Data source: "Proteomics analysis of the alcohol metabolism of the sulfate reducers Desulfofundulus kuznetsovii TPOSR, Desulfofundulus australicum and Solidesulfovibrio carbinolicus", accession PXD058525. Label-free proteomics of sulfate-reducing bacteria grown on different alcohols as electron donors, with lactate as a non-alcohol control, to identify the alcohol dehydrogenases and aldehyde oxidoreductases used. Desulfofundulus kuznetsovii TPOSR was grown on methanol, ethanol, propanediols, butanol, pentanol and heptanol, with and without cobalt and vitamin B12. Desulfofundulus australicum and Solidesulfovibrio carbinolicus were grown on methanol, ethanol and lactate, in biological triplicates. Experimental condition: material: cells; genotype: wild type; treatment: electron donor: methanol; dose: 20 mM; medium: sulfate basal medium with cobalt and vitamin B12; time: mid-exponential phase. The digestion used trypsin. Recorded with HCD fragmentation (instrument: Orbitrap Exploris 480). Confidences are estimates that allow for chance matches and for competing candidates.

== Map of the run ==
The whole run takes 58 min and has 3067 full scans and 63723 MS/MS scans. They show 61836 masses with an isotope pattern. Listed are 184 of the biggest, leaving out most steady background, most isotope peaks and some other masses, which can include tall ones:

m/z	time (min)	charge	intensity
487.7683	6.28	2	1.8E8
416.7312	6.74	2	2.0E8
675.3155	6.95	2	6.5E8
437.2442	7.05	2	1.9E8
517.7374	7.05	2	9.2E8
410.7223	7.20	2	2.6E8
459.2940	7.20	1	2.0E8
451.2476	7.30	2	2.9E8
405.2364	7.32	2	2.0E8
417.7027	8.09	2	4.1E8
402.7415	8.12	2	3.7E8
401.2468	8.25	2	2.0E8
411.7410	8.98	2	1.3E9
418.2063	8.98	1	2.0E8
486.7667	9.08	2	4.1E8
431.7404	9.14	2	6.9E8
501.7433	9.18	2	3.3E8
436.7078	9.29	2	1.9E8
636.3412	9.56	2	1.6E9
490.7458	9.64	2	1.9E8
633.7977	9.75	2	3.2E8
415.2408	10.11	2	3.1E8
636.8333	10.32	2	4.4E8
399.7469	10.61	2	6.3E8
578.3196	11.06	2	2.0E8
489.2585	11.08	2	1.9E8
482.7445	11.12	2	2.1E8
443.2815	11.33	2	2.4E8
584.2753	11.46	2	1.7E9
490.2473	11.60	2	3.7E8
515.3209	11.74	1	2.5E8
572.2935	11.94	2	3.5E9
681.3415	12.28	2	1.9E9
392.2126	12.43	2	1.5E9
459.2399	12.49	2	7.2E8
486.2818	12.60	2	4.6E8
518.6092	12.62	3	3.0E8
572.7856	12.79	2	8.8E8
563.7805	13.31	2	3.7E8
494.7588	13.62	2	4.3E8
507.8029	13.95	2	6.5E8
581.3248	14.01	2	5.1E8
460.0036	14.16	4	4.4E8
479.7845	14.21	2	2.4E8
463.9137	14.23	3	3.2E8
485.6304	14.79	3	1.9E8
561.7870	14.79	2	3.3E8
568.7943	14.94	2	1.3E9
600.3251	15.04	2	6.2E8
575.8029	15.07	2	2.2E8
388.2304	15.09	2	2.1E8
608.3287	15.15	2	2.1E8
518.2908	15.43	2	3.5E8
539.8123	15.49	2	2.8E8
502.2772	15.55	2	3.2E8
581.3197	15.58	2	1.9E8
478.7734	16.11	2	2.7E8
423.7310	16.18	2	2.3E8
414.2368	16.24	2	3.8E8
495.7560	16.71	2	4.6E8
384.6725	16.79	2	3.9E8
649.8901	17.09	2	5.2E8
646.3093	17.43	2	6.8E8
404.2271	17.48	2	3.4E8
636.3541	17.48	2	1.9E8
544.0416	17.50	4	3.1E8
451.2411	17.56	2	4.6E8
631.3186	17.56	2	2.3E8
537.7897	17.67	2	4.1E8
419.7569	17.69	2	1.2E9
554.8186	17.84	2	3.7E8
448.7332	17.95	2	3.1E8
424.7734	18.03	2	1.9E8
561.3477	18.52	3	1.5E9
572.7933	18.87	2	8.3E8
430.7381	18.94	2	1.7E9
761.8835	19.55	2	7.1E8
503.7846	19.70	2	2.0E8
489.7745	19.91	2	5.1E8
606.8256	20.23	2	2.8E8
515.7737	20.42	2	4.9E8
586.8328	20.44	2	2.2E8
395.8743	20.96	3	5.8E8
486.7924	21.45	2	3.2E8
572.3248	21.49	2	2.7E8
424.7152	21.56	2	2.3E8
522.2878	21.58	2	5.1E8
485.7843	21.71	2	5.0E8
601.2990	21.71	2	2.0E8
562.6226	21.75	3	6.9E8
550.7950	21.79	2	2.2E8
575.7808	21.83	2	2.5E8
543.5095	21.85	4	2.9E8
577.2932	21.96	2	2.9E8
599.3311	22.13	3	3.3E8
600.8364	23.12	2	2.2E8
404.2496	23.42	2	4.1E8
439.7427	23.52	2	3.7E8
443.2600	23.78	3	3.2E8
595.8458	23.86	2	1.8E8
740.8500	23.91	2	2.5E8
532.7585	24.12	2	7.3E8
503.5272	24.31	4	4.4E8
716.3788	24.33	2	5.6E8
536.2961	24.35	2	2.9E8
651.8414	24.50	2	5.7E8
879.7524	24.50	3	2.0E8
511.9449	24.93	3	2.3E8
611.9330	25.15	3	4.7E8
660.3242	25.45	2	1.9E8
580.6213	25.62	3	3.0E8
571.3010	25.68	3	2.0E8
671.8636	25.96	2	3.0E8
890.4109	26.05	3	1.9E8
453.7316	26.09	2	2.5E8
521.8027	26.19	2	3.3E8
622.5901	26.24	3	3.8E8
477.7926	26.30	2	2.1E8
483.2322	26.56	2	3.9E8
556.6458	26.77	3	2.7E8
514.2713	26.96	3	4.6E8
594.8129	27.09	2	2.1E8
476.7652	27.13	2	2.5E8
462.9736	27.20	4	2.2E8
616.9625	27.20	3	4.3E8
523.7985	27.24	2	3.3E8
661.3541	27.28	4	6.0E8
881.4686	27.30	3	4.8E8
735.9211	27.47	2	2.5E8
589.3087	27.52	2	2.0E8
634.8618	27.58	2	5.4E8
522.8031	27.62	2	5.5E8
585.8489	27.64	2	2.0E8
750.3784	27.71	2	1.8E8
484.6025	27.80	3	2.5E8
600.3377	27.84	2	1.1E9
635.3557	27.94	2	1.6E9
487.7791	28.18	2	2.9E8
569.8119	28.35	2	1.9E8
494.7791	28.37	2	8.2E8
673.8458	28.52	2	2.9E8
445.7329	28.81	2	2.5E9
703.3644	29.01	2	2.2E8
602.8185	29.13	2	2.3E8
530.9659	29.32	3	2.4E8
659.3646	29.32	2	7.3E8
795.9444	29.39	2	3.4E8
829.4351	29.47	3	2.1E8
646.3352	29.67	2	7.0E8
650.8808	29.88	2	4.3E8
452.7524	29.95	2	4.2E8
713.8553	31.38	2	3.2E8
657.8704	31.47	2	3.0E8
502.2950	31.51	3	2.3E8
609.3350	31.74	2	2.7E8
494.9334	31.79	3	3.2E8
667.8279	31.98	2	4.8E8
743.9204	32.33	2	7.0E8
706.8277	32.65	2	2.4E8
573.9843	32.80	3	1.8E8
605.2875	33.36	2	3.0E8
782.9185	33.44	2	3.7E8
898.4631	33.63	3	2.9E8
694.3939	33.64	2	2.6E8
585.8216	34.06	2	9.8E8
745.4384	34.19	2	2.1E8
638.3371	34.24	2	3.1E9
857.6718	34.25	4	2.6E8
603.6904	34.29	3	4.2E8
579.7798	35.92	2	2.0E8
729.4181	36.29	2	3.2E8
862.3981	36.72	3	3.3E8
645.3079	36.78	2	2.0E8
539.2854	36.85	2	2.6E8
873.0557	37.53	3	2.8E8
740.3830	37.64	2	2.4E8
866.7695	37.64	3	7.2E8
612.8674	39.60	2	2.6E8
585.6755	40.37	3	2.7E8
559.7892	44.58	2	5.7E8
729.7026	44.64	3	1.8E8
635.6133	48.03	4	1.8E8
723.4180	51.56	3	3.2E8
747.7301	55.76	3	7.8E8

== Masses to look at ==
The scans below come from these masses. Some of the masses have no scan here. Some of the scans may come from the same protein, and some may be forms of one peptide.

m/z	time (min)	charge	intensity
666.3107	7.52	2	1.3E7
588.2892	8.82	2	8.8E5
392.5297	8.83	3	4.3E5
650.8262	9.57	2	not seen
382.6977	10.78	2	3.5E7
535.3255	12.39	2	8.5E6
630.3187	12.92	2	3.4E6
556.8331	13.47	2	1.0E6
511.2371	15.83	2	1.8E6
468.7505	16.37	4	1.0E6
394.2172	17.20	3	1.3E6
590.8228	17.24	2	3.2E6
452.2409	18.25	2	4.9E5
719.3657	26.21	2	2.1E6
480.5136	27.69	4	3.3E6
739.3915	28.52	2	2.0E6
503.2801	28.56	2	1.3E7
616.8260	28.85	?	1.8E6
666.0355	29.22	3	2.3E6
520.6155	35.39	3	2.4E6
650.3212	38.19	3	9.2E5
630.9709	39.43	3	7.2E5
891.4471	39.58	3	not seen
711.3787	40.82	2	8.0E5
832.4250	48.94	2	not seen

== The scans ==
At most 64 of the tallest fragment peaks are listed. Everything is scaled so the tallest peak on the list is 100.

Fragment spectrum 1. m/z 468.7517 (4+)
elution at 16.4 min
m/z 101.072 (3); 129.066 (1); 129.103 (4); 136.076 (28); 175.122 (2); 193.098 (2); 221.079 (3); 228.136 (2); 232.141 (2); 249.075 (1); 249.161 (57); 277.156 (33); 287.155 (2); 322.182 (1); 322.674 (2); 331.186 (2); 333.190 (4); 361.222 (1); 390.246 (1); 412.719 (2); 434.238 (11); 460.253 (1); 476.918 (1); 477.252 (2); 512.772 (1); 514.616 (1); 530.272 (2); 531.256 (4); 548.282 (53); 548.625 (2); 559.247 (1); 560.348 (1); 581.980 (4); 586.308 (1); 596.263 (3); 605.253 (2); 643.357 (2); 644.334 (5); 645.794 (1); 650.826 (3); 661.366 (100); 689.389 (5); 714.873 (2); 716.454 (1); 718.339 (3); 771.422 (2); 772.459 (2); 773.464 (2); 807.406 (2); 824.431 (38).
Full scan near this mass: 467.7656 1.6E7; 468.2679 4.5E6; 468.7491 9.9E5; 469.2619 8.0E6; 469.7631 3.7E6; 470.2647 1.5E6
Likeliest peptide: GATTLKEFASRHPDSVR (prob. 90%)
From: Disulfide bond formation protein DsbA (C3Y92_17285, A0A4P6HRN0, Solidesulfovibrio carbinolicus)
Peak labels: a2 (101.072) | b2 (129.066) | y1 (175.122) | y5^2 (287.155) | y3 (361.222) | b9^2 (460.253) | y12^3 (476.918) | y8^2 (477.252) | y9^2 (512.772) | y13^3 (514.616) | y15^3 (581.980) | y10^2 (586.308) | y11^2 (650.826) | y12^2 (714.873) | y13^2 (771.422)
Probable co-eluting peptide: IYINTTGR/2 at m/z 469.26, with y2 (232.141) | b2 (277.156) | y3 (333.190) | y4 (434.238) | y5 (548.282) | y6 (661.366) | y7 (824.431)

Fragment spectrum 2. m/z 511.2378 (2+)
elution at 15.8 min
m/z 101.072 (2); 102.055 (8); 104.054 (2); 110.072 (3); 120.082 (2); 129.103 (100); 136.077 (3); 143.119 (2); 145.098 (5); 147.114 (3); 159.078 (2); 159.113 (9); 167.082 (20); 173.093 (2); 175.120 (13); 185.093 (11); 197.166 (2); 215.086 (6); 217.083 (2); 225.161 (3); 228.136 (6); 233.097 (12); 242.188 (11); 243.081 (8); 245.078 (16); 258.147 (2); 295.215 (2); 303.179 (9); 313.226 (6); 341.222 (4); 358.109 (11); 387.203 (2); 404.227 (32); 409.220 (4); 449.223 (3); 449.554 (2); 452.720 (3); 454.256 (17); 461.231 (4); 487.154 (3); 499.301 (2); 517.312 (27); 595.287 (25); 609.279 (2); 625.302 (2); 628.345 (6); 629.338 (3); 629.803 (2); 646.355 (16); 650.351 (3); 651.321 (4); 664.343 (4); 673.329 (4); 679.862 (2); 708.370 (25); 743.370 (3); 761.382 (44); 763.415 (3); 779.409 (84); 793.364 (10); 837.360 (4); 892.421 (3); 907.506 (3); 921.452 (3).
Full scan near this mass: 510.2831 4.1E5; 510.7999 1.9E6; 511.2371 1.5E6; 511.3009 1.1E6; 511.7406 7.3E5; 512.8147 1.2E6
Likeliest peptide: EMDELTQR (prob. 99%)
From: Phosphatase (C3Y92_03285, A0A4P6HH58, Solidesulfovibrio carbinolicus)
Peak labels: immonium Q (101.072) | a1 (102.055) | immonium M (104.054) | y1 (175.120) | a2 (233.097) | b2-H2O (243.081) | y2 (303.179) | b3-H2O (358.109) | y3-NH3 (387.203) | y3 (404.227) | b4-H2O (487.154) | y4-H2O (499.301) | y4 (517.312) | y5-H2O (628.345) | y5 (646.355) | y6-H2O (743.370) | y6 (761.382) | y7 (892.421)
Probable co-eluting peptide: LKALGEYAR/2 at m/z 510.80, with b2 (242.188) | b3 (313.226) | y3 (409.220) | y5 (595.287) | y6 (708.370) | y7 (779.409) | y8 (907.506)

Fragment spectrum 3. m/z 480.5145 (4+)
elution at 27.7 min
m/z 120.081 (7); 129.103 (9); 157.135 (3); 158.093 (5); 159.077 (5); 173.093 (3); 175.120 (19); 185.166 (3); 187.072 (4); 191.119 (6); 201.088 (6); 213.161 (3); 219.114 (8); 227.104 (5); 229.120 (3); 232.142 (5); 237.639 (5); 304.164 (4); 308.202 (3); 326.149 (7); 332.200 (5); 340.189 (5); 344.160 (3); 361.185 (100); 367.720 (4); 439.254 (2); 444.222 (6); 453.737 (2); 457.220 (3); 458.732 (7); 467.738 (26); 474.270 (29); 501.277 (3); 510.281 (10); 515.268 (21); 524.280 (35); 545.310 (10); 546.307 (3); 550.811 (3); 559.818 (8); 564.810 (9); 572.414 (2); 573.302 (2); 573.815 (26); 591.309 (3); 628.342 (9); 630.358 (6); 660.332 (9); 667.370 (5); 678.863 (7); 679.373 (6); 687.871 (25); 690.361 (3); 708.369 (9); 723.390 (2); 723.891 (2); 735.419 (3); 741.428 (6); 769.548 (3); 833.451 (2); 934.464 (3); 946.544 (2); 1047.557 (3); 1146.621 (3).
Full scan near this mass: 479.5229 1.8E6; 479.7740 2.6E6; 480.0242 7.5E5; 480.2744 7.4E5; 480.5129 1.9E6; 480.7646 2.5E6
Likeliest peptide: EAIKEHPEIVLDALGER (prob. 99%)
From: Disulfide bond formation protein DsbA (C3Y92_17285, A0A4P6HRN0, Solidesulfovibrio carbinolicus)
Peak labels: y1-NH3 (158.093) | DA-CO internal (159.077) | a2 (173.093) | y1 (175.120) | IV-CO internal (185.166) | DA internal (187.072) | b2 (201.088) | IV internal (213.161) | PE internal (227.104) | LD internal (229.120) | y4^2 (237.639) | y2 (304.164) | PEI internal (340.189) | y3-NH3 (344.160) | y3 (361.185) | b8-H2O^2 (458.732) | b8^2 (467.738) | y4 (474.270) | b9^2 (524.280) | y5 (545.310) | b10-H2O^2 (564.810) | b10^2 (573.815) | b11^2 (630.358) | y6 (660.332) | PEIVLD internal (667.370) | b12-H2O^2 (678.863) | b12^2 (687.871) | b6-H2O (690.361) | b6 (708.369) | b13^2 (723.390) | b13^2 13C (723.891) | b8 (934.464) | b9 (1047.557) | b10 (1146.621)
Probable co-eluting peptide: AFLLAPDGR/2 at m/z 480.27, with b2 (219.114) | y2 (232.142) | b3 (332.200) | y4 (444.222) | y6 (628.342) | y7 (741.428)

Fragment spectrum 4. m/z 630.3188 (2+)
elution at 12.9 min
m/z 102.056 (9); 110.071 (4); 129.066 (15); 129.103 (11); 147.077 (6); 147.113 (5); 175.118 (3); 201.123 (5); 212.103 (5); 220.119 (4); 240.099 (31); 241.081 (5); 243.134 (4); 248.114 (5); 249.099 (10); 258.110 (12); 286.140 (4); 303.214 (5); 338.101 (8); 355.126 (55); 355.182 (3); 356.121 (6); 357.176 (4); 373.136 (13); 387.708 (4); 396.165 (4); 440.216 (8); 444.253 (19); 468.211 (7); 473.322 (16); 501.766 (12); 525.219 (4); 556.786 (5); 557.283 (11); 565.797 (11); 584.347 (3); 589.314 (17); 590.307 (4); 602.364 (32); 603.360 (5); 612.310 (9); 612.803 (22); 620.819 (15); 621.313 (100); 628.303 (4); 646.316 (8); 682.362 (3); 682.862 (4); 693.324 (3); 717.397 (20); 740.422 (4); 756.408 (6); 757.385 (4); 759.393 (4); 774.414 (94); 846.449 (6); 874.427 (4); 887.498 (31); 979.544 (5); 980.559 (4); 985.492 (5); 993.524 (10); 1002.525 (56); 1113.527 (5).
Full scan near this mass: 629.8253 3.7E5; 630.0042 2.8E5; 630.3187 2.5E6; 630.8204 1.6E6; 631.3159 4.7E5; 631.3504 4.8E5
Likeliest peptide: EQDLGDEGLRK (prob. 99%)
From: Phosphatidylglycerol lysyltransferase C-terminal domain-containing protein (C3Y92_01170, A0A4V0YQD5, Solidesulfovibrio carbinolicus)
Peak labels: a1 (102.056) | y1-H2O (129.103) | y1 (147.113) | b2-H2O (240.099) | b2-NH3 (241.081) | b2 (258.110) | DLG internal (286.140) | y2 (303.214) | b3-H2O (355.126) | QDL internal (357.176) | b3 (373.136) | y7^2 (387.708) | y8^2 (444.253) | b4-H2O (468.211) | y4 (473.322) | y9^2 (501.766) | y10-H2O^2 (556.786) | y10-NH3^2 (557.283) | y10^2 (565.797) | y5 (602.364) | prec-H2O^2 (621.313) | y6 (717.397) | y7-H2O (756.408) | y7-NH3 (757.385) | y7 (774.414) | y8 (887.498) | y9-NH3 (985.492) | y9 (1002.525) | b10 (1113.527)

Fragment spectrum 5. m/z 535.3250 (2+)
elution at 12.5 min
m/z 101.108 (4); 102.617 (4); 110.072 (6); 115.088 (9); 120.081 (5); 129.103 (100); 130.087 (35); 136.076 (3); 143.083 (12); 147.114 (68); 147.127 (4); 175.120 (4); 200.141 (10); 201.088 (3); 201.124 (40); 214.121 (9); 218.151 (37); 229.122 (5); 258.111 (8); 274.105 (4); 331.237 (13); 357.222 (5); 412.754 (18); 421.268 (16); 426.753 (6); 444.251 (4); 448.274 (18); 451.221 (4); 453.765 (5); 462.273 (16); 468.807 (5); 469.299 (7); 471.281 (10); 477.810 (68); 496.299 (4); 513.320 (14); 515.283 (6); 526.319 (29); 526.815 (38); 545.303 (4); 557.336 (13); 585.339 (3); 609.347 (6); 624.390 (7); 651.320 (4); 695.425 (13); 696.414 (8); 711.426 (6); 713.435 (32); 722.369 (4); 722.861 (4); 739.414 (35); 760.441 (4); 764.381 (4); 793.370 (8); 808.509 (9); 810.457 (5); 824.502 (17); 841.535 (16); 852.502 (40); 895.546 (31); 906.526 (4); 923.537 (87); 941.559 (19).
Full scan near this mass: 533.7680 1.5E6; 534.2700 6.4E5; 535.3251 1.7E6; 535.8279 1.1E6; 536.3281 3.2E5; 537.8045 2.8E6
Likeliest peptide: DLKRPELAK (prob. 99%)
From: Disulfide bond formation protein DsbA (C3Y92_17285, A0A4P6HRN0, Solidesulfovibrio carbinolicus)
Peak labels: immonium K (101.108) | y1-H2O (129.103) | y1-NH3 (130.087) | y1 (147.114) | y2-H2O (200.141) | a2 (201.124) | y2 (218.151) | b2 (229.122) | y3 (331.237) | y6^2 (357.222) | y7-NH3^2 (412.754) | y7^2 (421.268) | b7^2 (426.753) | b8-NH3^2 (453.765) | b8^2 (462.273) | y8-H2O^2 (468.807) | y8-NH3^2 (469.299) | y8^2 (477.810) | b4 (513.320) | prec-H2O^2 (526.319) | prec-NH3^2 (526.815) | y5 (557.336) | y6-H2O (695.425) | y6-NH3 (696.414) | y6 (713.435) | b6 (739.414) | y7-NH3 (824.502) | y7 (841.535) | b7 (852.502) | a8 (895.546) | b8 (923.537)

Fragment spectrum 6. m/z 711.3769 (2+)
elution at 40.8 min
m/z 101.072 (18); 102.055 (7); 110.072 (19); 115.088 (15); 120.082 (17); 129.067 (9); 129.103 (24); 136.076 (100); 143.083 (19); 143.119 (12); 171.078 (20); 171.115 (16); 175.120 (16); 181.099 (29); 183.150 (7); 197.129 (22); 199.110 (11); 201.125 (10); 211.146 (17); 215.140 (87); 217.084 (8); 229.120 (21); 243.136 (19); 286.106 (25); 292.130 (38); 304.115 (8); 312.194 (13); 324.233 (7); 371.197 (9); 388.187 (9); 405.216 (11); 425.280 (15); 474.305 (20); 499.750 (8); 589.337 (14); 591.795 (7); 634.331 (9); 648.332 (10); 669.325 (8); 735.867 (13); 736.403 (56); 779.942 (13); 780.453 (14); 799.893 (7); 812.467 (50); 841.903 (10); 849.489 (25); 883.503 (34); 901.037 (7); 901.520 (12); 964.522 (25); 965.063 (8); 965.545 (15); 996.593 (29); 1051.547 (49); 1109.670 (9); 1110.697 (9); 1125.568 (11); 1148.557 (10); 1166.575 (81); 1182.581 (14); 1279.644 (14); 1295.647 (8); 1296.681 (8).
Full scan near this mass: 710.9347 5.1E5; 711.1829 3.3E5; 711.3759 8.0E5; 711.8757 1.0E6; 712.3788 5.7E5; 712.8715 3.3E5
Likeliest peptide: AAIDSDIFDSLVR (prob. 90%)
From: histidine kinase (C3Y92_14470, A0A4P6HME7, Solidesulfovibrio carbinolicus)
Peak labels: a2 (115.088) | immonium F (120.082) | b2 (143.083) | y1 (175.120) | b4 (371.197) | y4 (474.305) | y5 (589.337) | y6 (736.403) | y7 (849.489) | y8 (964.522) | y9 (1051.547) | b11 (1148.557) | y10 (1166.575) | y11 (1279.644)

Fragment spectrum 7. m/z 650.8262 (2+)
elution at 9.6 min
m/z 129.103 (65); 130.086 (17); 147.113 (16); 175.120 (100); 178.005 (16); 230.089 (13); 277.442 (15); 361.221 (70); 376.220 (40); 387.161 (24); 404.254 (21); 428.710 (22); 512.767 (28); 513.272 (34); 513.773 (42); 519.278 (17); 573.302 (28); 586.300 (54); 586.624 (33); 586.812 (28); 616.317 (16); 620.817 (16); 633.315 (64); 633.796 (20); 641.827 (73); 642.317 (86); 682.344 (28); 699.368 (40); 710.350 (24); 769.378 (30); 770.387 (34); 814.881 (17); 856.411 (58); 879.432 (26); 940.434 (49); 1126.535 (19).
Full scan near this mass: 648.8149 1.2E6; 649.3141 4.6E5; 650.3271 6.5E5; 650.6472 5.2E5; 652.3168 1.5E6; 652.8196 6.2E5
Compared with scan 1, the neutral mass is about 571.34 Da lighter. Recurring here: scan 1's y1, y3, y9^2 and y10^2.
Likeliest peptide: EFASRHPDSVR (prob. 99%)
From: Disulfide bond formation protein DsbA (C3Y92_17285, A0A4P6HRN0, Solidesulfovibrio carbinolicus)
Peak labels: y1 (175.120) | y3 (361.221) | y9^2 (512.767) | y9^2 13C (513.272) | y9^2 13C2 (513.773) | y5 (573.302) | y10^2 (586.300) | prec-H2O^2 (641.827) | prec-NH3^2 (642.317) | y6 (710.350) | b8 (940.434) | b10 (1126.535)

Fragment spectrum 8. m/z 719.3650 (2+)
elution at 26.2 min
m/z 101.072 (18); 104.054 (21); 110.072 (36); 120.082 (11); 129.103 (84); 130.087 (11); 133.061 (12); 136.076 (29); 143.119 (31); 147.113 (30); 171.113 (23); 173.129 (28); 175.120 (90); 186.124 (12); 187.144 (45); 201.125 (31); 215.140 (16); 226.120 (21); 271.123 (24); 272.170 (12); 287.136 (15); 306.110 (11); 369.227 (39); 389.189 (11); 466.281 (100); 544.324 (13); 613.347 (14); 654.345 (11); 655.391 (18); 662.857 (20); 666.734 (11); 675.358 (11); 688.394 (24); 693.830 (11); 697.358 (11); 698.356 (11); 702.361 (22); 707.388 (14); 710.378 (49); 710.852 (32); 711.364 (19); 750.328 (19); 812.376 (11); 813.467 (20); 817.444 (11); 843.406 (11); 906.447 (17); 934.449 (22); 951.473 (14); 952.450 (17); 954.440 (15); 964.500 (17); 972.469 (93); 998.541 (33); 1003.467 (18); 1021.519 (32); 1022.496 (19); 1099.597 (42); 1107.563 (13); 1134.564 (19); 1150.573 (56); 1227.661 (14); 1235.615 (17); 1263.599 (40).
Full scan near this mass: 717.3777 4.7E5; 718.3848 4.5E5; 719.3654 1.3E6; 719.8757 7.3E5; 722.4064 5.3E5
Likeliest peptide: MREGFEAISLER (prob. 99%)
From: Phosphatidylglycerol lysyltransferase C-terminal domain-containing protein (C3Y92_01170, A0A4V0YQD5, Solidesulfovibrio carbinolicus)
Peak labels: immonium M (104.054) | immonium F (120.082) | y1 (175.120) | b2-NH3 (271.123) | y2-NH3 (287.136) | y6 (688.394) | prec-NH3^2 (710.852) | b6 (750.328) | y7 (817.444) | a8 (906.447) | b8 (934.449) | y8 (964.500) | b9-H2O (1003.467) | y9 (1021.519) | b10 (1134.564) | y10 (1150.573) | a11 (1235.615) | b11 (1263.599)
Probable co-eluting peptide: NPQTNASIMLPPR/2 at m/z 719.88, with y2 (272.170) | y3 (369.227) | y5 (613.347) | y7 (813.467) | y9 (998.541) | y10 (1099.597)

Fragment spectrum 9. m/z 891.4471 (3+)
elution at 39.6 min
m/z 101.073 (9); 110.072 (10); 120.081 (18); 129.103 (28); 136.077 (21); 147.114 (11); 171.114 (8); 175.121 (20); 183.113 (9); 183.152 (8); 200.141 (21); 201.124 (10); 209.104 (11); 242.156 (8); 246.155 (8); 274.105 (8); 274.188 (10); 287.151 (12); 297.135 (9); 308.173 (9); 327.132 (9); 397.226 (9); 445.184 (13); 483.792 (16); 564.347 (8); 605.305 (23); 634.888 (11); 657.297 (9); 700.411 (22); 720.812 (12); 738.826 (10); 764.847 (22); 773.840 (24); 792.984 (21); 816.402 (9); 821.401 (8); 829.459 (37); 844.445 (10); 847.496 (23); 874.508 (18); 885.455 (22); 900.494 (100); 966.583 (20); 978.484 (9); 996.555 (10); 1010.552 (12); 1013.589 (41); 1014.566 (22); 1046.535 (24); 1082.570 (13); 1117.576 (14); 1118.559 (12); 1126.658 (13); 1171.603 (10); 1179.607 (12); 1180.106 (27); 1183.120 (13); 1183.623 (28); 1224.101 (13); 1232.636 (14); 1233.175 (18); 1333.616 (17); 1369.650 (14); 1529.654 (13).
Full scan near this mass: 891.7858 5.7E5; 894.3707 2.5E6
Likeliest peptide: QWFAWRDPEDSGALLAENQAIVR (prob. 90%)
From: Phosphatidylglycerol lysyltransferase C-terminal domain-containing protein (C3Y92_01170, A0A4V0YQD5, Solidesulfovibrio carbinolicus)
Peak labels: a1 (101.073) | immonium F (120.081) | y1 (175.121) | y2 (274.188) | a2 (287.151) | b2-H2O (297.135) | b3-NH3 (445.184) | b10-H2O^2 (657.297) | y6 (700.411) | b13-H2O^2 (764.847) | b13^2 (773.840) | y7 (829.459) | prec-H2O^3 (885.455) | y8 (900.494) | y9-NH3 (996.555) | y9 (1013.589) | y10 (1126.658) | y21^2 (1179.607) | y21^2 13C (1180.106) | b13-NH3 (1529.654)

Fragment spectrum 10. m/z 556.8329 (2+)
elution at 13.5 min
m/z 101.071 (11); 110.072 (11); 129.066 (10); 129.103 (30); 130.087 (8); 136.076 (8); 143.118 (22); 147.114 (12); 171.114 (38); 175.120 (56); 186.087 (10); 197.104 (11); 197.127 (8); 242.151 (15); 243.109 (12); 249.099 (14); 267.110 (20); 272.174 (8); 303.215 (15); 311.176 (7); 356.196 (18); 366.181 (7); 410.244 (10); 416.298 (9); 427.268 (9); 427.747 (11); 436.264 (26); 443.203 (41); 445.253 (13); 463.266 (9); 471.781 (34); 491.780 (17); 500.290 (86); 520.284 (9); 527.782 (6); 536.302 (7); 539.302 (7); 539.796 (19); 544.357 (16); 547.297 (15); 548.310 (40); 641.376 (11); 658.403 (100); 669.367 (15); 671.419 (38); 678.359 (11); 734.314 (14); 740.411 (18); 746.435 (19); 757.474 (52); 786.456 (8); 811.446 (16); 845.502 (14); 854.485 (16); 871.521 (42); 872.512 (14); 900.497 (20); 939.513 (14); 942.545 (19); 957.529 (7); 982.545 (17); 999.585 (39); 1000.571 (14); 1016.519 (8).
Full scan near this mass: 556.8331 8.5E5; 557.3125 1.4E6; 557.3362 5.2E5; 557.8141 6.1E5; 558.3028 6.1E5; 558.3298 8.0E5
Likeliest peptide: LGANVNQLKR (prob. 99%)
From: Disulfide bond formation protein DsbA (C3Y92_17285, A0A4P6HRN0, Solidesulfovibrio carbinolicus)
Peak labels: immonium Q (101.071) | GA internal (129.066) | a2 (143.118) | b2 (171.114) | y1 (175.120) | AN internal (186.087) | b3 (242.151) | NQ internal (243.109) | y2 (303.215) | b4 (356.196) | y3 (416.298) | y7-NH3^2 (427.747) | y7^2 (436.264) | y8-NH3^2 (463.266) | y8^2 (471.781) | y9-NH3^2 (491.780) | y9^2 (500.290) | y4 (544.357) | prec-NH3^2 (548.310) | y5-NH3 (641.376) | y5 (658.403) | y6 (757.474) | y7-NH3 (854.485) | y7 (871.521) | y8 (942.545) | y9-NH3 (982.545) | y9 (999.585)

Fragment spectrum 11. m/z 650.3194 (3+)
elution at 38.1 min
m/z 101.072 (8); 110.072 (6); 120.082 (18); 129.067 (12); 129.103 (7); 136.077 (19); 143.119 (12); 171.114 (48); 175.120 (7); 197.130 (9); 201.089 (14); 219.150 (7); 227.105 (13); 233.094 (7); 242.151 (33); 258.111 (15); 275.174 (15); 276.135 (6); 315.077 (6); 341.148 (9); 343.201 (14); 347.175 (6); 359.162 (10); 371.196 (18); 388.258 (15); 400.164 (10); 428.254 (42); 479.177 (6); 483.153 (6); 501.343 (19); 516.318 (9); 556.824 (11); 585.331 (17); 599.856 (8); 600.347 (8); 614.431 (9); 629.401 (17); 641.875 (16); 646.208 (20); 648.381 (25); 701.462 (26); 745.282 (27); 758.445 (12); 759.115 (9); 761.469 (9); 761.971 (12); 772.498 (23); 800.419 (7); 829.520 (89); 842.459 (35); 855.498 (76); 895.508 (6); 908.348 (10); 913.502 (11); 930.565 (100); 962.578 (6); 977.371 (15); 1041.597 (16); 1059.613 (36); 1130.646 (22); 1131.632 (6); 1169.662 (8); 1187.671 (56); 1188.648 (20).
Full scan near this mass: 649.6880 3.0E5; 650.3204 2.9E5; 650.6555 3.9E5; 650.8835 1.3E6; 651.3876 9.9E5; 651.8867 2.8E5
Likeliest peptide: DHDDYVYSVPELVELR (prob. 99%)
From: Phosphatidylglycerol lysyltransferase C-terminal domain-containing protein (C3Y92_01170, A0A4V0YQD5, Solidesulfovibrio carbinolicus)
Peak labels: immonium H (110.072) | immonium Y (136.077) | y1 (175.120) | y7^2 (428.254) | b4 (483.153) | y4 (516.318) | y5 (629.401) | b5 (646.208) | b6 (745.282) | y6 (758.445) | y7 (855.498) | b7 (908.348) | b8-H2O (977.371) | y9 (1041.597)
Probable co-eluting peptide: IGAETGASILLGAK/2 at m/z 650.88, with b2 (171.114) | b3 (242.151) | y3 (275.174) | b4 (371.196) | y4 (388.258) | y5 (501.343) | y6 (614.431) | y7 (701.462) | y8 (772.498) | b9 (800.419) | y9 (829.520) | b10 (913.502) | y10 (930.565) | y11 (1059.613) | y12 (1130.646) | y13 (1187.671)

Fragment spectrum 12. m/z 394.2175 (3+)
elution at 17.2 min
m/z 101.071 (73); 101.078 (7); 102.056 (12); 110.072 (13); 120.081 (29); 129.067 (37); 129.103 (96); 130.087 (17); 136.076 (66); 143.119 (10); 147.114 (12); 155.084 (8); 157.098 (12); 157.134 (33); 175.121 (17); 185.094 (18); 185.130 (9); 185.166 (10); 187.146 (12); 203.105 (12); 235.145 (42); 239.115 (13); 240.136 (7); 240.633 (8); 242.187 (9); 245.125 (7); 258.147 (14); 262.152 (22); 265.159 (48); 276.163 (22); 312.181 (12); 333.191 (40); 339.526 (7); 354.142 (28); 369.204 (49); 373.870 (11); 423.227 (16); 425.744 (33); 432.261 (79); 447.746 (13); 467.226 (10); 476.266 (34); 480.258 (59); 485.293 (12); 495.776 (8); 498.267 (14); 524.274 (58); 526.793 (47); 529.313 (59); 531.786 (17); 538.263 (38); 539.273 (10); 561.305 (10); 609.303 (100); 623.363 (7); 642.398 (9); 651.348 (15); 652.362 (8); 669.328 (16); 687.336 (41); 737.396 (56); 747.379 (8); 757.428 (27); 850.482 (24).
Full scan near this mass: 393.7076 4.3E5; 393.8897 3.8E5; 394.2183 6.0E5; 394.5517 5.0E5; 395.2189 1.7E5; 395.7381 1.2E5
Relative to scan 1, this peptide measures about 691.35 Da lighter. Shared peaks include that scan's b2 and y1. Shifted by that mass, divided by the ion's charge: that scan's y10^2 to 240.633 (y4^2 here), y12^2 to 369.204 (y6^2 here), y13^2 to 425.744 (y7^2 here).
Likeliest peptide: GATTLKEFASR (prob. 99%)
From: Disulfide bond formation protein DsbA (C3Y92_17285, A0A4P6HRN0, Solidesulfovibrio carbinolicus)
Peak labels: a2 (101.071) | immonium E (102.056) | immonium F (120.081) | b2 (129.067) | y1 (175.121) | y4^2 (240.633) | y2-NH3 (245.125) | y2 (262.152) | y3 (333.191) | y6^2 (369.204) | y7^2 (425.744) | y8^2 (476.266) | y4 (480.258) | y9^2 (526.793) | y5 (609.303) | y6 (737.396) | y7 (850.482)

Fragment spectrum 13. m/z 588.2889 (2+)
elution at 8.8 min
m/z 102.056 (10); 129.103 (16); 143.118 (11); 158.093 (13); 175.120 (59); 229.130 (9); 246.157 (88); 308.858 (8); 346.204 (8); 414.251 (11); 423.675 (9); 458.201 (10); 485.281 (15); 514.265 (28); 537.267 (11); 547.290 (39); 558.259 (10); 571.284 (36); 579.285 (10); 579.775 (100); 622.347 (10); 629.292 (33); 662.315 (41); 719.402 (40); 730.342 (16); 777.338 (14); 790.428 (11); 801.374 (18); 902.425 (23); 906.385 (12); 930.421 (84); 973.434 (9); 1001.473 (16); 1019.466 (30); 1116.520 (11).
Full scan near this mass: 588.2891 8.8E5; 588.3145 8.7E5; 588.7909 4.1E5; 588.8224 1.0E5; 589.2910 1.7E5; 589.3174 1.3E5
Likeliest peptide: RIEDDTAEAR (prob. 99%)
From: Disulfide bond formation protein DsbA (C3Y92_17285, A0A4P6HRN0, Solidesulfovibrio carbinolicus)
Peak labels: immonium E (102.056) | y1-NH3 (158.093) | y1 (175.120) | y2-NH3 (229.130) | y2 (246.157) | b4 (514.265) | y5 (547.290) | prec-H2O^2 (579.285) | prec-NH3^2 (579.775) | b5 (629.292) | y6 (662.315) | b6 (730.342) | y7 (777.338) | b7 (801.374) | a8 (902.425) | y8 (906.385) | b8 (930.421) | y9 (1019.466)

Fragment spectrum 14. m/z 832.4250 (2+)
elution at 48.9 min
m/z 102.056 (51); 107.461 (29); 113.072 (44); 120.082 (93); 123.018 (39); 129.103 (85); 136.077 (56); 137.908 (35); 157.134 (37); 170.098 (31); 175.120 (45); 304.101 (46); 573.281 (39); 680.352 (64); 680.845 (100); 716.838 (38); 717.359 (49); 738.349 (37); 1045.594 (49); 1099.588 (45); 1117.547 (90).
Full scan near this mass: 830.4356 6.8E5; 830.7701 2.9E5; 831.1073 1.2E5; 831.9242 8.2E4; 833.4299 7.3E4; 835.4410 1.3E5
Likeliest peptide: unassigned

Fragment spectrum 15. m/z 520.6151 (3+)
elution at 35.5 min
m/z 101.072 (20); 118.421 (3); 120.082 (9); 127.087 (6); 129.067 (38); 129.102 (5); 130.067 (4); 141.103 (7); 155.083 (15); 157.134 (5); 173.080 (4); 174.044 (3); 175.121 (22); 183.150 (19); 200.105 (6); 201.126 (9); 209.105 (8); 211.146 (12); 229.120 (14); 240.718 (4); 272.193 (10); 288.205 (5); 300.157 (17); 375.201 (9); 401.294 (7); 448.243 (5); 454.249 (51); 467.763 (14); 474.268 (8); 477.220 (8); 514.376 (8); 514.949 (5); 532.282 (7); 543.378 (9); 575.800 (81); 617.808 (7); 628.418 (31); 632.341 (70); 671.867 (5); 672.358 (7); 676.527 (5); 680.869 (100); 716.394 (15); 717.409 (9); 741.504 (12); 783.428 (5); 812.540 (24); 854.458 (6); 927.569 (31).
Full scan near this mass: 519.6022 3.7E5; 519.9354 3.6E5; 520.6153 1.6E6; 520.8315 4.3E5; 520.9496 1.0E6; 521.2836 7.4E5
Likeliest peptide: GAAPLSEFEDVLRR (prob. 99%)
From: Disulfide bond formation protein DsbA (C3Y92_17285, A0A4P6HRN0, Solidesulfovibrio carbinolicus)
Peak labels: a2 (101.072) | immonium F (120.082) | b2 (129.067) | y1 (175.121) | PL-CO internal (183.150) | b3 (200.105) | LS internal (201.126) | PL internal (211.146) | y4^2 (272.193) | y11^3 (454.249) | y7^2 (467.763) | y8^2 (532.282) | y4 (543.378) | y9^2 (575.800) | y10^2 (632.341) | y11-H2O^2 (671.867) | y11-NH3^2 (672.358) | y11^2 (680.869) | y12^2 (716.394)
Probable co-eluting peptide: IDALNIIIR/2 at m/z 520.83, with b2 (229.120) | y2 (288.205) | b3 (300.157) | y4 (514.376) | y5 (628.418) | y6 (741.504) | y7 (812.540) | y8 (927.569)

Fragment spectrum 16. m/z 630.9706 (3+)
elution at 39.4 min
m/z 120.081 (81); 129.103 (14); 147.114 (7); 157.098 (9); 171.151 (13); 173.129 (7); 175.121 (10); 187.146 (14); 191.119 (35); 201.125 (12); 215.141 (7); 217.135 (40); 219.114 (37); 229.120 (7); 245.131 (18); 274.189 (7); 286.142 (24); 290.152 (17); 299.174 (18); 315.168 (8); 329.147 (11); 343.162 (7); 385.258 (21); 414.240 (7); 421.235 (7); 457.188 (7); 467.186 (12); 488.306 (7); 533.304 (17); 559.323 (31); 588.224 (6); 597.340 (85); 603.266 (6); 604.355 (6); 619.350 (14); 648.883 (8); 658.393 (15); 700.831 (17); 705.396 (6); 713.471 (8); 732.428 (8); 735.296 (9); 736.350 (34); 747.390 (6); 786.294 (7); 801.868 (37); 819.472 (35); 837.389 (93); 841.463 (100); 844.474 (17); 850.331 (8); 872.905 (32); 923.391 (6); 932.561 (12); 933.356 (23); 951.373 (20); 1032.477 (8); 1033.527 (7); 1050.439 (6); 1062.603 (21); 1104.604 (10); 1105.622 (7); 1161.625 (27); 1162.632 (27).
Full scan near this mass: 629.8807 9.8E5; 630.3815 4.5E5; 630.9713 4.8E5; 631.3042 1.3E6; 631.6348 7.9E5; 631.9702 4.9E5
Likeliest peptide: FGHDMFDTVPFPDIPR (prob. 99%)
From: histidine kinase (C3Y92_14470, A0A4P6HME7, Solidesulfovibrio carbinolicus)
Peak labels: immonium F (120.081) | y1 (175.121) | y5^2 (299.174) | y3 (385.258) | y7^2 (421.235) | b4 (457.188) | b8-H2O^2 (467.186) | b5 (588.224) | y5 (597.340) | b6 (735.296) | y7 (841.463) | b7 (850.331) | b8-H2O (933.356) | b8 (951.373) | b9 (1050.439)
Probable co-eluting peptide: VGGDISIMLLDK/2 at m/z 630.85, with y1 (147.114) | b2 (157.098) | b4 (329.147) | y5 (619.350) | y7 (819.472) | y8 (932.561) | y10 (1104.604) | y11 (1161.625)

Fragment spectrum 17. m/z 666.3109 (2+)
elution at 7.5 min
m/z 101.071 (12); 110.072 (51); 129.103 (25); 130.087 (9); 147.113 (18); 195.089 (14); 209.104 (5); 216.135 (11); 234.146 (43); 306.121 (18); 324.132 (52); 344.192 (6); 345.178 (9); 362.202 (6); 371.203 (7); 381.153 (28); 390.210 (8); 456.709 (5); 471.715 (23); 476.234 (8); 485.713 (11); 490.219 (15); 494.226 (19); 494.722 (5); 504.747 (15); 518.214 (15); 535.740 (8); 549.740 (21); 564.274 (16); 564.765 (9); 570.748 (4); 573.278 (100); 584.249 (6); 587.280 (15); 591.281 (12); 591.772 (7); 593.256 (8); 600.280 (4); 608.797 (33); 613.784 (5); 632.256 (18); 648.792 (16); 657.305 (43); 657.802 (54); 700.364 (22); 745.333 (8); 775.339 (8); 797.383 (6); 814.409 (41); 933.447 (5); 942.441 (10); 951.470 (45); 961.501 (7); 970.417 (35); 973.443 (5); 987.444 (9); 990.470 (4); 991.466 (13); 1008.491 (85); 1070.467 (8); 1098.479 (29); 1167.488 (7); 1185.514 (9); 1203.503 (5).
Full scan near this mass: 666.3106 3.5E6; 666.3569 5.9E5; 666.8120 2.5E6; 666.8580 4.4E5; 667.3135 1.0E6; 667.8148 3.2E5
Likeliest peptide: none found

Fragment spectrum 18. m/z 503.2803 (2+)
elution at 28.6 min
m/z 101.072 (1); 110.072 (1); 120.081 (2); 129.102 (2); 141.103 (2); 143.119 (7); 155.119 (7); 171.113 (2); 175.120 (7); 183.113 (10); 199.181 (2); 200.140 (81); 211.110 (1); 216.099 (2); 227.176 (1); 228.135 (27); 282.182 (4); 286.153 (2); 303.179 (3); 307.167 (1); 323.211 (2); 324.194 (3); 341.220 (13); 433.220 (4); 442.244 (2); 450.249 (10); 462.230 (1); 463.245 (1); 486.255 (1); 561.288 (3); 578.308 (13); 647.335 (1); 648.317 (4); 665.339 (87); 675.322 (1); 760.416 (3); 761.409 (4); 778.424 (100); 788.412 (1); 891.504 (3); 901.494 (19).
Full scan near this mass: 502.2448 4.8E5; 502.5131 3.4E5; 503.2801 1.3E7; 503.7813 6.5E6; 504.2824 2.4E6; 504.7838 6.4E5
Likeliest peptide: NLLSQFQR (prob. 99%)
From: Phosphatidylglycerol lysyltransferase C-terminal domain-containing protein (C3Y92_01170, A0A4V0YQD5, Solidesulfovibrio carbinolicus)
Peak labels: immonium Q (101.072) | immonium F (120.081) | y1 (175.120) | LL-CO internal (199.181) | a2 (200.140) | b2-NH3 (211.110) | SQ internal (216.099) | LL internal (227.176) | b2 (228.135) | y2-NH3 (286.153) | y2 (303.179) | b3-H2O (323.211) | b3-NH3 (324.194) | b3 (341.220) | y3-NH3 (433.220) | y3 (450.249) | y4 (578.308) | y5-H2O (647.335) | y5-NH3 (648.317) | y5 (665.339) | y6-H2O (760.416) | y6 (778.424) | y7 (891.504)

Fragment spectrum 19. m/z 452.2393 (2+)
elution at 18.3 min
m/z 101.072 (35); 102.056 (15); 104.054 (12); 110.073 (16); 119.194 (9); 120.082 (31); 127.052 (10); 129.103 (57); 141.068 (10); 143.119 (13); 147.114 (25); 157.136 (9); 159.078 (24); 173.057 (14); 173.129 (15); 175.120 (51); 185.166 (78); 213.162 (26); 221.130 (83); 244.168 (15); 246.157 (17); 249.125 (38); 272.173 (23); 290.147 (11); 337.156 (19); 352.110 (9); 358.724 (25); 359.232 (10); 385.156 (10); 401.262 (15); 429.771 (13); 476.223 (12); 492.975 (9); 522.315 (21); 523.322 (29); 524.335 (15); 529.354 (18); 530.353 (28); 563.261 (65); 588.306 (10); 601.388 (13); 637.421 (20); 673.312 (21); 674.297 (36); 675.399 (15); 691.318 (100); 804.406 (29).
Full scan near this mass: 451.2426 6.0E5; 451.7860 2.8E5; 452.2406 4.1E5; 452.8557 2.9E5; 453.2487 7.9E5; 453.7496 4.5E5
Likeliest peptide: VLQSWDR (prob. 99%)
From: Phosphatidylglycerol lysyltransferase C-terminal domain-containing protein (C3Y92_01170, A0A4V0YQD5, Solidesulfovibrio carbinolicus)
Peak labels: immonium Q (101.072) | y1 (175.120) | a2 (185.166) | b2 (213.162) | y2 (290.147) | y5-H2O^2 (337.156) | y3 (476.223) | y4 (563.261) | y5-H2O (673.312) | y5-NH3 (674.297) | y5 (691.318) | y6 (804.406)

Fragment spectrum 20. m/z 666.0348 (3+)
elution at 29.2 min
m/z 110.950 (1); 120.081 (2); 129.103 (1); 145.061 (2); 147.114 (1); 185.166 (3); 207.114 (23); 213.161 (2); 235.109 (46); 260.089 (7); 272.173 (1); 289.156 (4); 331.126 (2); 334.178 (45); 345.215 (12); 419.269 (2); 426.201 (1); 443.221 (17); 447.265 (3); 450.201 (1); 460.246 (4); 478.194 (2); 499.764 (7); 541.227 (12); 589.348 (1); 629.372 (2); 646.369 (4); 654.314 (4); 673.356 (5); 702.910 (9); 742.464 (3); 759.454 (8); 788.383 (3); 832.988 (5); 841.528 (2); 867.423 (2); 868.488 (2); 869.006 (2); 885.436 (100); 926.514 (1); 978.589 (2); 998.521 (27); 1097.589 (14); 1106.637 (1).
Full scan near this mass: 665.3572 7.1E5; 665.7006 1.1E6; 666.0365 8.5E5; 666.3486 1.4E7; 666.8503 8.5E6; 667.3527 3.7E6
Likeliest peptide: SGDAFLLNAQHVLQTKPR isolated at M+1 (prob. 90%)
From: histidine kinase (C3Y92_14470, A0A4P6HME7, Solidesulfovibrio carbinolicus)
Peak labels: immonium F (120.081) | b2 (145.061) | b3 (260.089) | y2 (272.173) | b4 (331.126) | a5 (450.201) | b5 (478.194) | y10^2 (589.348) | y5 (629.372) | y11^2 (646.369) | y12^2 (702.910) | y6 (742.464) | y13^2 (759.454) | y14^2 (832.988) | y7 (841.528) | y8 (978.589)

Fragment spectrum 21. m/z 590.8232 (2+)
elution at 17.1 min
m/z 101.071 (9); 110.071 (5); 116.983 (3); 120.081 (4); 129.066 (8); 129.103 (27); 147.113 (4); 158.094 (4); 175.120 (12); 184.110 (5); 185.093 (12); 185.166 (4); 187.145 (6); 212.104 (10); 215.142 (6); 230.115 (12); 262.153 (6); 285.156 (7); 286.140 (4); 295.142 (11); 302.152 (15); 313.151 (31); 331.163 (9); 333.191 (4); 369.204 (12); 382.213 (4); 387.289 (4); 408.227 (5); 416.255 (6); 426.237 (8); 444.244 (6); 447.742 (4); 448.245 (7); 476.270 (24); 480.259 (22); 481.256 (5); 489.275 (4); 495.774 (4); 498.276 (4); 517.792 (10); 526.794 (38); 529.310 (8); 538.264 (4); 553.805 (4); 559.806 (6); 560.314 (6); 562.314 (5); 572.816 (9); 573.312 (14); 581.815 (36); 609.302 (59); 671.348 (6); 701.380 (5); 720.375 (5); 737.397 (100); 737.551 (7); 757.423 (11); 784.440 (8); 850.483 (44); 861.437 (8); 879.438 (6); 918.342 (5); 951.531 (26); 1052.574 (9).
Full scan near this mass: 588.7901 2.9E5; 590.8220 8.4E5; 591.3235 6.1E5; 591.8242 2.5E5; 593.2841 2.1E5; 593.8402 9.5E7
Same neutral mass as scan 12, in a different charge state and at about the same time. Shared peaks include that scan's y3, y4, y5, y6, y6^2, y7, y8^2 and y9^2.
Likeliest peptide: GATTLKEFASR (prob. 99%)
From: Disulfide bond formation protein DsbA (C3Y92_17285, A0A4P6HRN0, Solidesulfovibrio carbinolicus)
Peak labels: a2 (101.071) | immonium F (120.081) | b2 (129.066) | y1-NH3 (158.094) | y1 (175.120) | TL-CO internal (187.145) | b3-H2O (212.104) | TL internal (215.142) | b3 (230.115) | y2 (262.153) | b4-H2O (313.151) | b4 (331.163) | y3 (333.191) | y6^2 (369.204) | a5 (416.255) | b5-H2O (426.237) | b5 (444.244) | y8^2 (476.270) | y4 (480.259) | y9-H2O^2 (517.792) | y9^2 (526.794) | y10^2 (562.314) | prec-H2O^2 (581.815) | y5 (609.302) | b7 (701.380) | y6-NH3 (720.375) | y6 (737.397) | y7 (850.483) | y8 (951.531) | y9 (1052.574)

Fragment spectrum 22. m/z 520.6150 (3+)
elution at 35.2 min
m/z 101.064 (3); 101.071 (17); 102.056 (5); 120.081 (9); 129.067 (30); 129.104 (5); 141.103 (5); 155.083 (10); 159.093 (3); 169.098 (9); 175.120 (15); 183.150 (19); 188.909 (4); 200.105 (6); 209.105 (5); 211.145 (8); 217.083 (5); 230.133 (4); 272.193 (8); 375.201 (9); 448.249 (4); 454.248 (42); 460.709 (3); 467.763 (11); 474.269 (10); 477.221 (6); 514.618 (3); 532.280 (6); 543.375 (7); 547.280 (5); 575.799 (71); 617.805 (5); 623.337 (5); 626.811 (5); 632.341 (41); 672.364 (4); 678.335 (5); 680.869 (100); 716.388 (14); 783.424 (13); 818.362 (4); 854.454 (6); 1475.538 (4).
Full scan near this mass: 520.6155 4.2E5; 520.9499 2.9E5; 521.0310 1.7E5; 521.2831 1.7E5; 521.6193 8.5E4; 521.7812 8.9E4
Same precursor as scan 15 and at about the same time. The peaks in common include that scan's y4^2, y7^2, y8^2, y9^2, y10^2, y11^2, y11^3 and y12^2.
Likeliest peptide: GAAPLSEFEDVLRR (prob. 99%)
From: Disulfide bond formation protein DsbA (C3Y92_17285, A0A4P6HRN0, Solidesulfovibrio carbinolicus)
Peak labels: a2 (101.071) | immonium E (102.056) | immonium F (120.081) | b2 (129.067) | AP-CO internal (141.103) | AP internal (169.098) | y1 (175.120) | PL-CO internal (183.150) | b3 (200.105) | PL internal (211.145) | SE internal (217.083) | y4^2 (272.193) | y11^3 (454.248) | y7^2 (467.763) | y8^2 (532.280) | y4 (543.375) | y9^2 (575.799) | y10-H2O^2 (623.337) | y10^2 (632.341) | y11^2 (680.869) | y12^2 (716.388)

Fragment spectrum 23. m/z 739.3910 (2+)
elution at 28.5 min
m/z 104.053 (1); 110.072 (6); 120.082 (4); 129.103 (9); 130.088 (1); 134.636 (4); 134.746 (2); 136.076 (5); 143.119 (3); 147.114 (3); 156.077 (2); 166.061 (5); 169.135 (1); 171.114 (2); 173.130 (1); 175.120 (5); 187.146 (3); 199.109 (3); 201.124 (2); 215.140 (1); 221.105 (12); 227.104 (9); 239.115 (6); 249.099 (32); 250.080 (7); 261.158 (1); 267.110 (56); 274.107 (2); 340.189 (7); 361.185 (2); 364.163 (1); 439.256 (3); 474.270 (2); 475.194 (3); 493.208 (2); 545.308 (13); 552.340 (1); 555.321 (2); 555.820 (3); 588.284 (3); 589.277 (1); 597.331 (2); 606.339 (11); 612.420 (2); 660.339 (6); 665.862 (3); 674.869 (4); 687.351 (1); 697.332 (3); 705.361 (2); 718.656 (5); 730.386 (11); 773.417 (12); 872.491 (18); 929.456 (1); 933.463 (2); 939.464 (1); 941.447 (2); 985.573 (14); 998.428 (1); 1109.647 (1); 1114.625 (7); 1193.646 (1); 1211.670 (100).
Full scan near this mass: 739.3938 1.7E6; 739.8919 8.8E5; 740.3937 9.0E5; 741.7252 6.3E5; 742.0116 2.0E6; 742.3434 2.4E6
Compared with scan 3, this peptide measures about 441.26 Da lighter. The peaks in common include that scan's y1, y3, y4, y5 and y6. Moved by the same mass: that scan's b6 to 267.110 (b2 here), b8 to 493.208 (b4 here), b10 to 705.361 (b6 here).
Likeliest peptide: EHPEIVLDALGER (prob. 99%)
From: Disulfide bond formation protein DsbA (C3Y92_17285, A0A4P6HRN0, Solidesulfovibrio carbinolicus)
Peak labels: immonium H (110.072) | LG-CO internal (143.119) | LG internal (171.114) | y1 (175.120) | PE-CO internal (199.109) | PE internal (227.104) | a2 (239.115) | b2-H2O (249.099) | b2 (267.110) | PEI internal (340.189) | y3 (361.185) | b3 (364.163) | PEIV internal (439.256) | y4 (474.270) | b4-H2O (475.194) | b4 (493.208) | y5 (545.308) | PEIVL internal (552.340) | b5-H2O (588.284) | y11-H2O^2 (597.331) | y11^2 (606.339) | y6 (660.339) | y12-H2O^2 (665.862) | y12^2 (674.869) | b6-H2O (687.351) | b6 (705.361) | prec-H2O^2 (730.386) | y7 (773.417) | y8 (872.491) | y9 (985.573) | y10 (1114.625) | y11 (1211.670)

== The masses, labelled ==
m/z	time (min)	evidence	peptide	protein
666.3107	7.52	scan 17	unassigned	-
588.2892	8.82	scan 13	RIEDDTAEAR	Disulfide bond formation protein DsbA (A0A4P6HRN0)
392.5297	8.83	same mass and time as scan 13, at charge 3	RIEDDTAEAR	Disulfide bond formation protein DsbA (A0A4P6HRN0)
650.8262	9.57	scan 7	EFASRHPDSVR	Disulfide bond formation protein DsbA (A0A4P6HRN0)
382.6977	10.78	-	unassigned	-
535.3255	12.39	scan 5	DLKRPELAK	Disulfide bond formation protein DsbA (A0A4P6HRN0)
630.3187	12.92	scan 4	EQDLGDEGLRK	Phosphatidylglycerol lysyltransferase C-terminal domain-containing protein (A0A4V0YQD5)
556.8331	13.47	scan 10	LGANVNQLKR	Disulfide bond formation protein DsbA (A0A4P6HRN0)
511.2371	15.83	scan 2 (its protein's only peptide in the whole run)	EMDELTQR	Phosphatase (A0A4P6HH58) (rests on one peptide)
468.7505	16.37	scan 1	GATTLKEFASRHPDSVR	Disulfide bond formation protein DsbA (A0A4P6HRN0)
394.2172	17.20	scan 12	GATTLKEFASR	Disulfide bond formation protein DsbA (A0A4P6HRN0)
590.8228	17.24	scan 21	GATTLKEFASR	Disulfide bond formation protein DsbA (A0A4P6HRN0)
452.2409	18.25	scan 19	VLQSWDR	Phosphatidylglycerol lysyltransferase C-terminal domain-containing protein (A0A4V0YQD5)
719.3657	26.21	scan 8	MREGFEAISLER	Phosphatidylglycerol lysyltransferase C-terminal domain-containing protein (A0A4V0YQD5)
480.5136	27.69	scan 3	EAIKEHPEIVLDALGER	Disulfide bond formation protein DsbA (A0A4P6HRN0)
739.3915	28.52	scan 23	EHPEIVLDALGER	Disulfide bond formation protein DsbA (A0A4P6HRN0)
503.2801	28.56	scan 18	NLLSQFQR	Phosphatidylglycerol lysyltransferase C-terminal domain-containing protein (A0A4V0YQD5)
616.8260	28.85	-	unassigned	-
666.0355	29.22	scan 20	SGDAFLLNAQHVLQTKPR isolated at M+1	histidine kinase (A0A4P6HME7)
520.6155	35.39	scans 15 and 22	GAAPLSEFEDVLRR	Disulfide bond formation protein DsbA (A0A4P6HRN0)
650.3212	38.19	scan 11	DHDDYVYSVPELVELR	Phosphatidylglycerol lysyltransferase C-terminal domain-containing protein (A0A4V0YQD5)
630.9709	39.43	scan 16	FGHDMFDTVPFPDIPR	histidine kinase (A0A4P6HME7)
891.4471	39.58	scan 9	QWFAWRDPEDSGALLAENQAIVR	Phosphatidylglycerol lysyltransferase C-terminal domain-containing protein (A0A4V0YQD5)
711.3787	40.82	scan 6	AAIDSDIFDSLVR	histidine kinase (A0A4P6HME7)
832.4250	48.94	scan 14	unassigned	-

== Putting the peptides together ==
- Scans 1, 3, 5, 7, 10, 12, 13, 15, 21, 22 and 23: 9 peptides of Disulfide bond formation protein DsbA (C3Y92_17285, A0A4P6HRN0, Solidesulfovibrio carbinolicus). These scans cover residues 29-45, 111-127, 186-214 and 233-246 of its 265 residues.
- Scans 4, 8, 9, 11, 18 and 19: 6 peptides of Phosphatidylglycerol lysyltransferase C-terminal domain-containing protein (C3Y92_01170, A0A4V0YQD5, Solidesulfovibrio carbinolicus). These scans cover residues 1-12, 114-129, 138-145, 168-197 and 262-272 of its 294 residues.
- Scans 6, 16 and 20: 3 peptides of histidine kinase (C3Y92_14470, A0A4P6HME7, Solidesulfovibrio carbinolicus). These scans cover residues 174-186 and 193-226 of its 550 residues.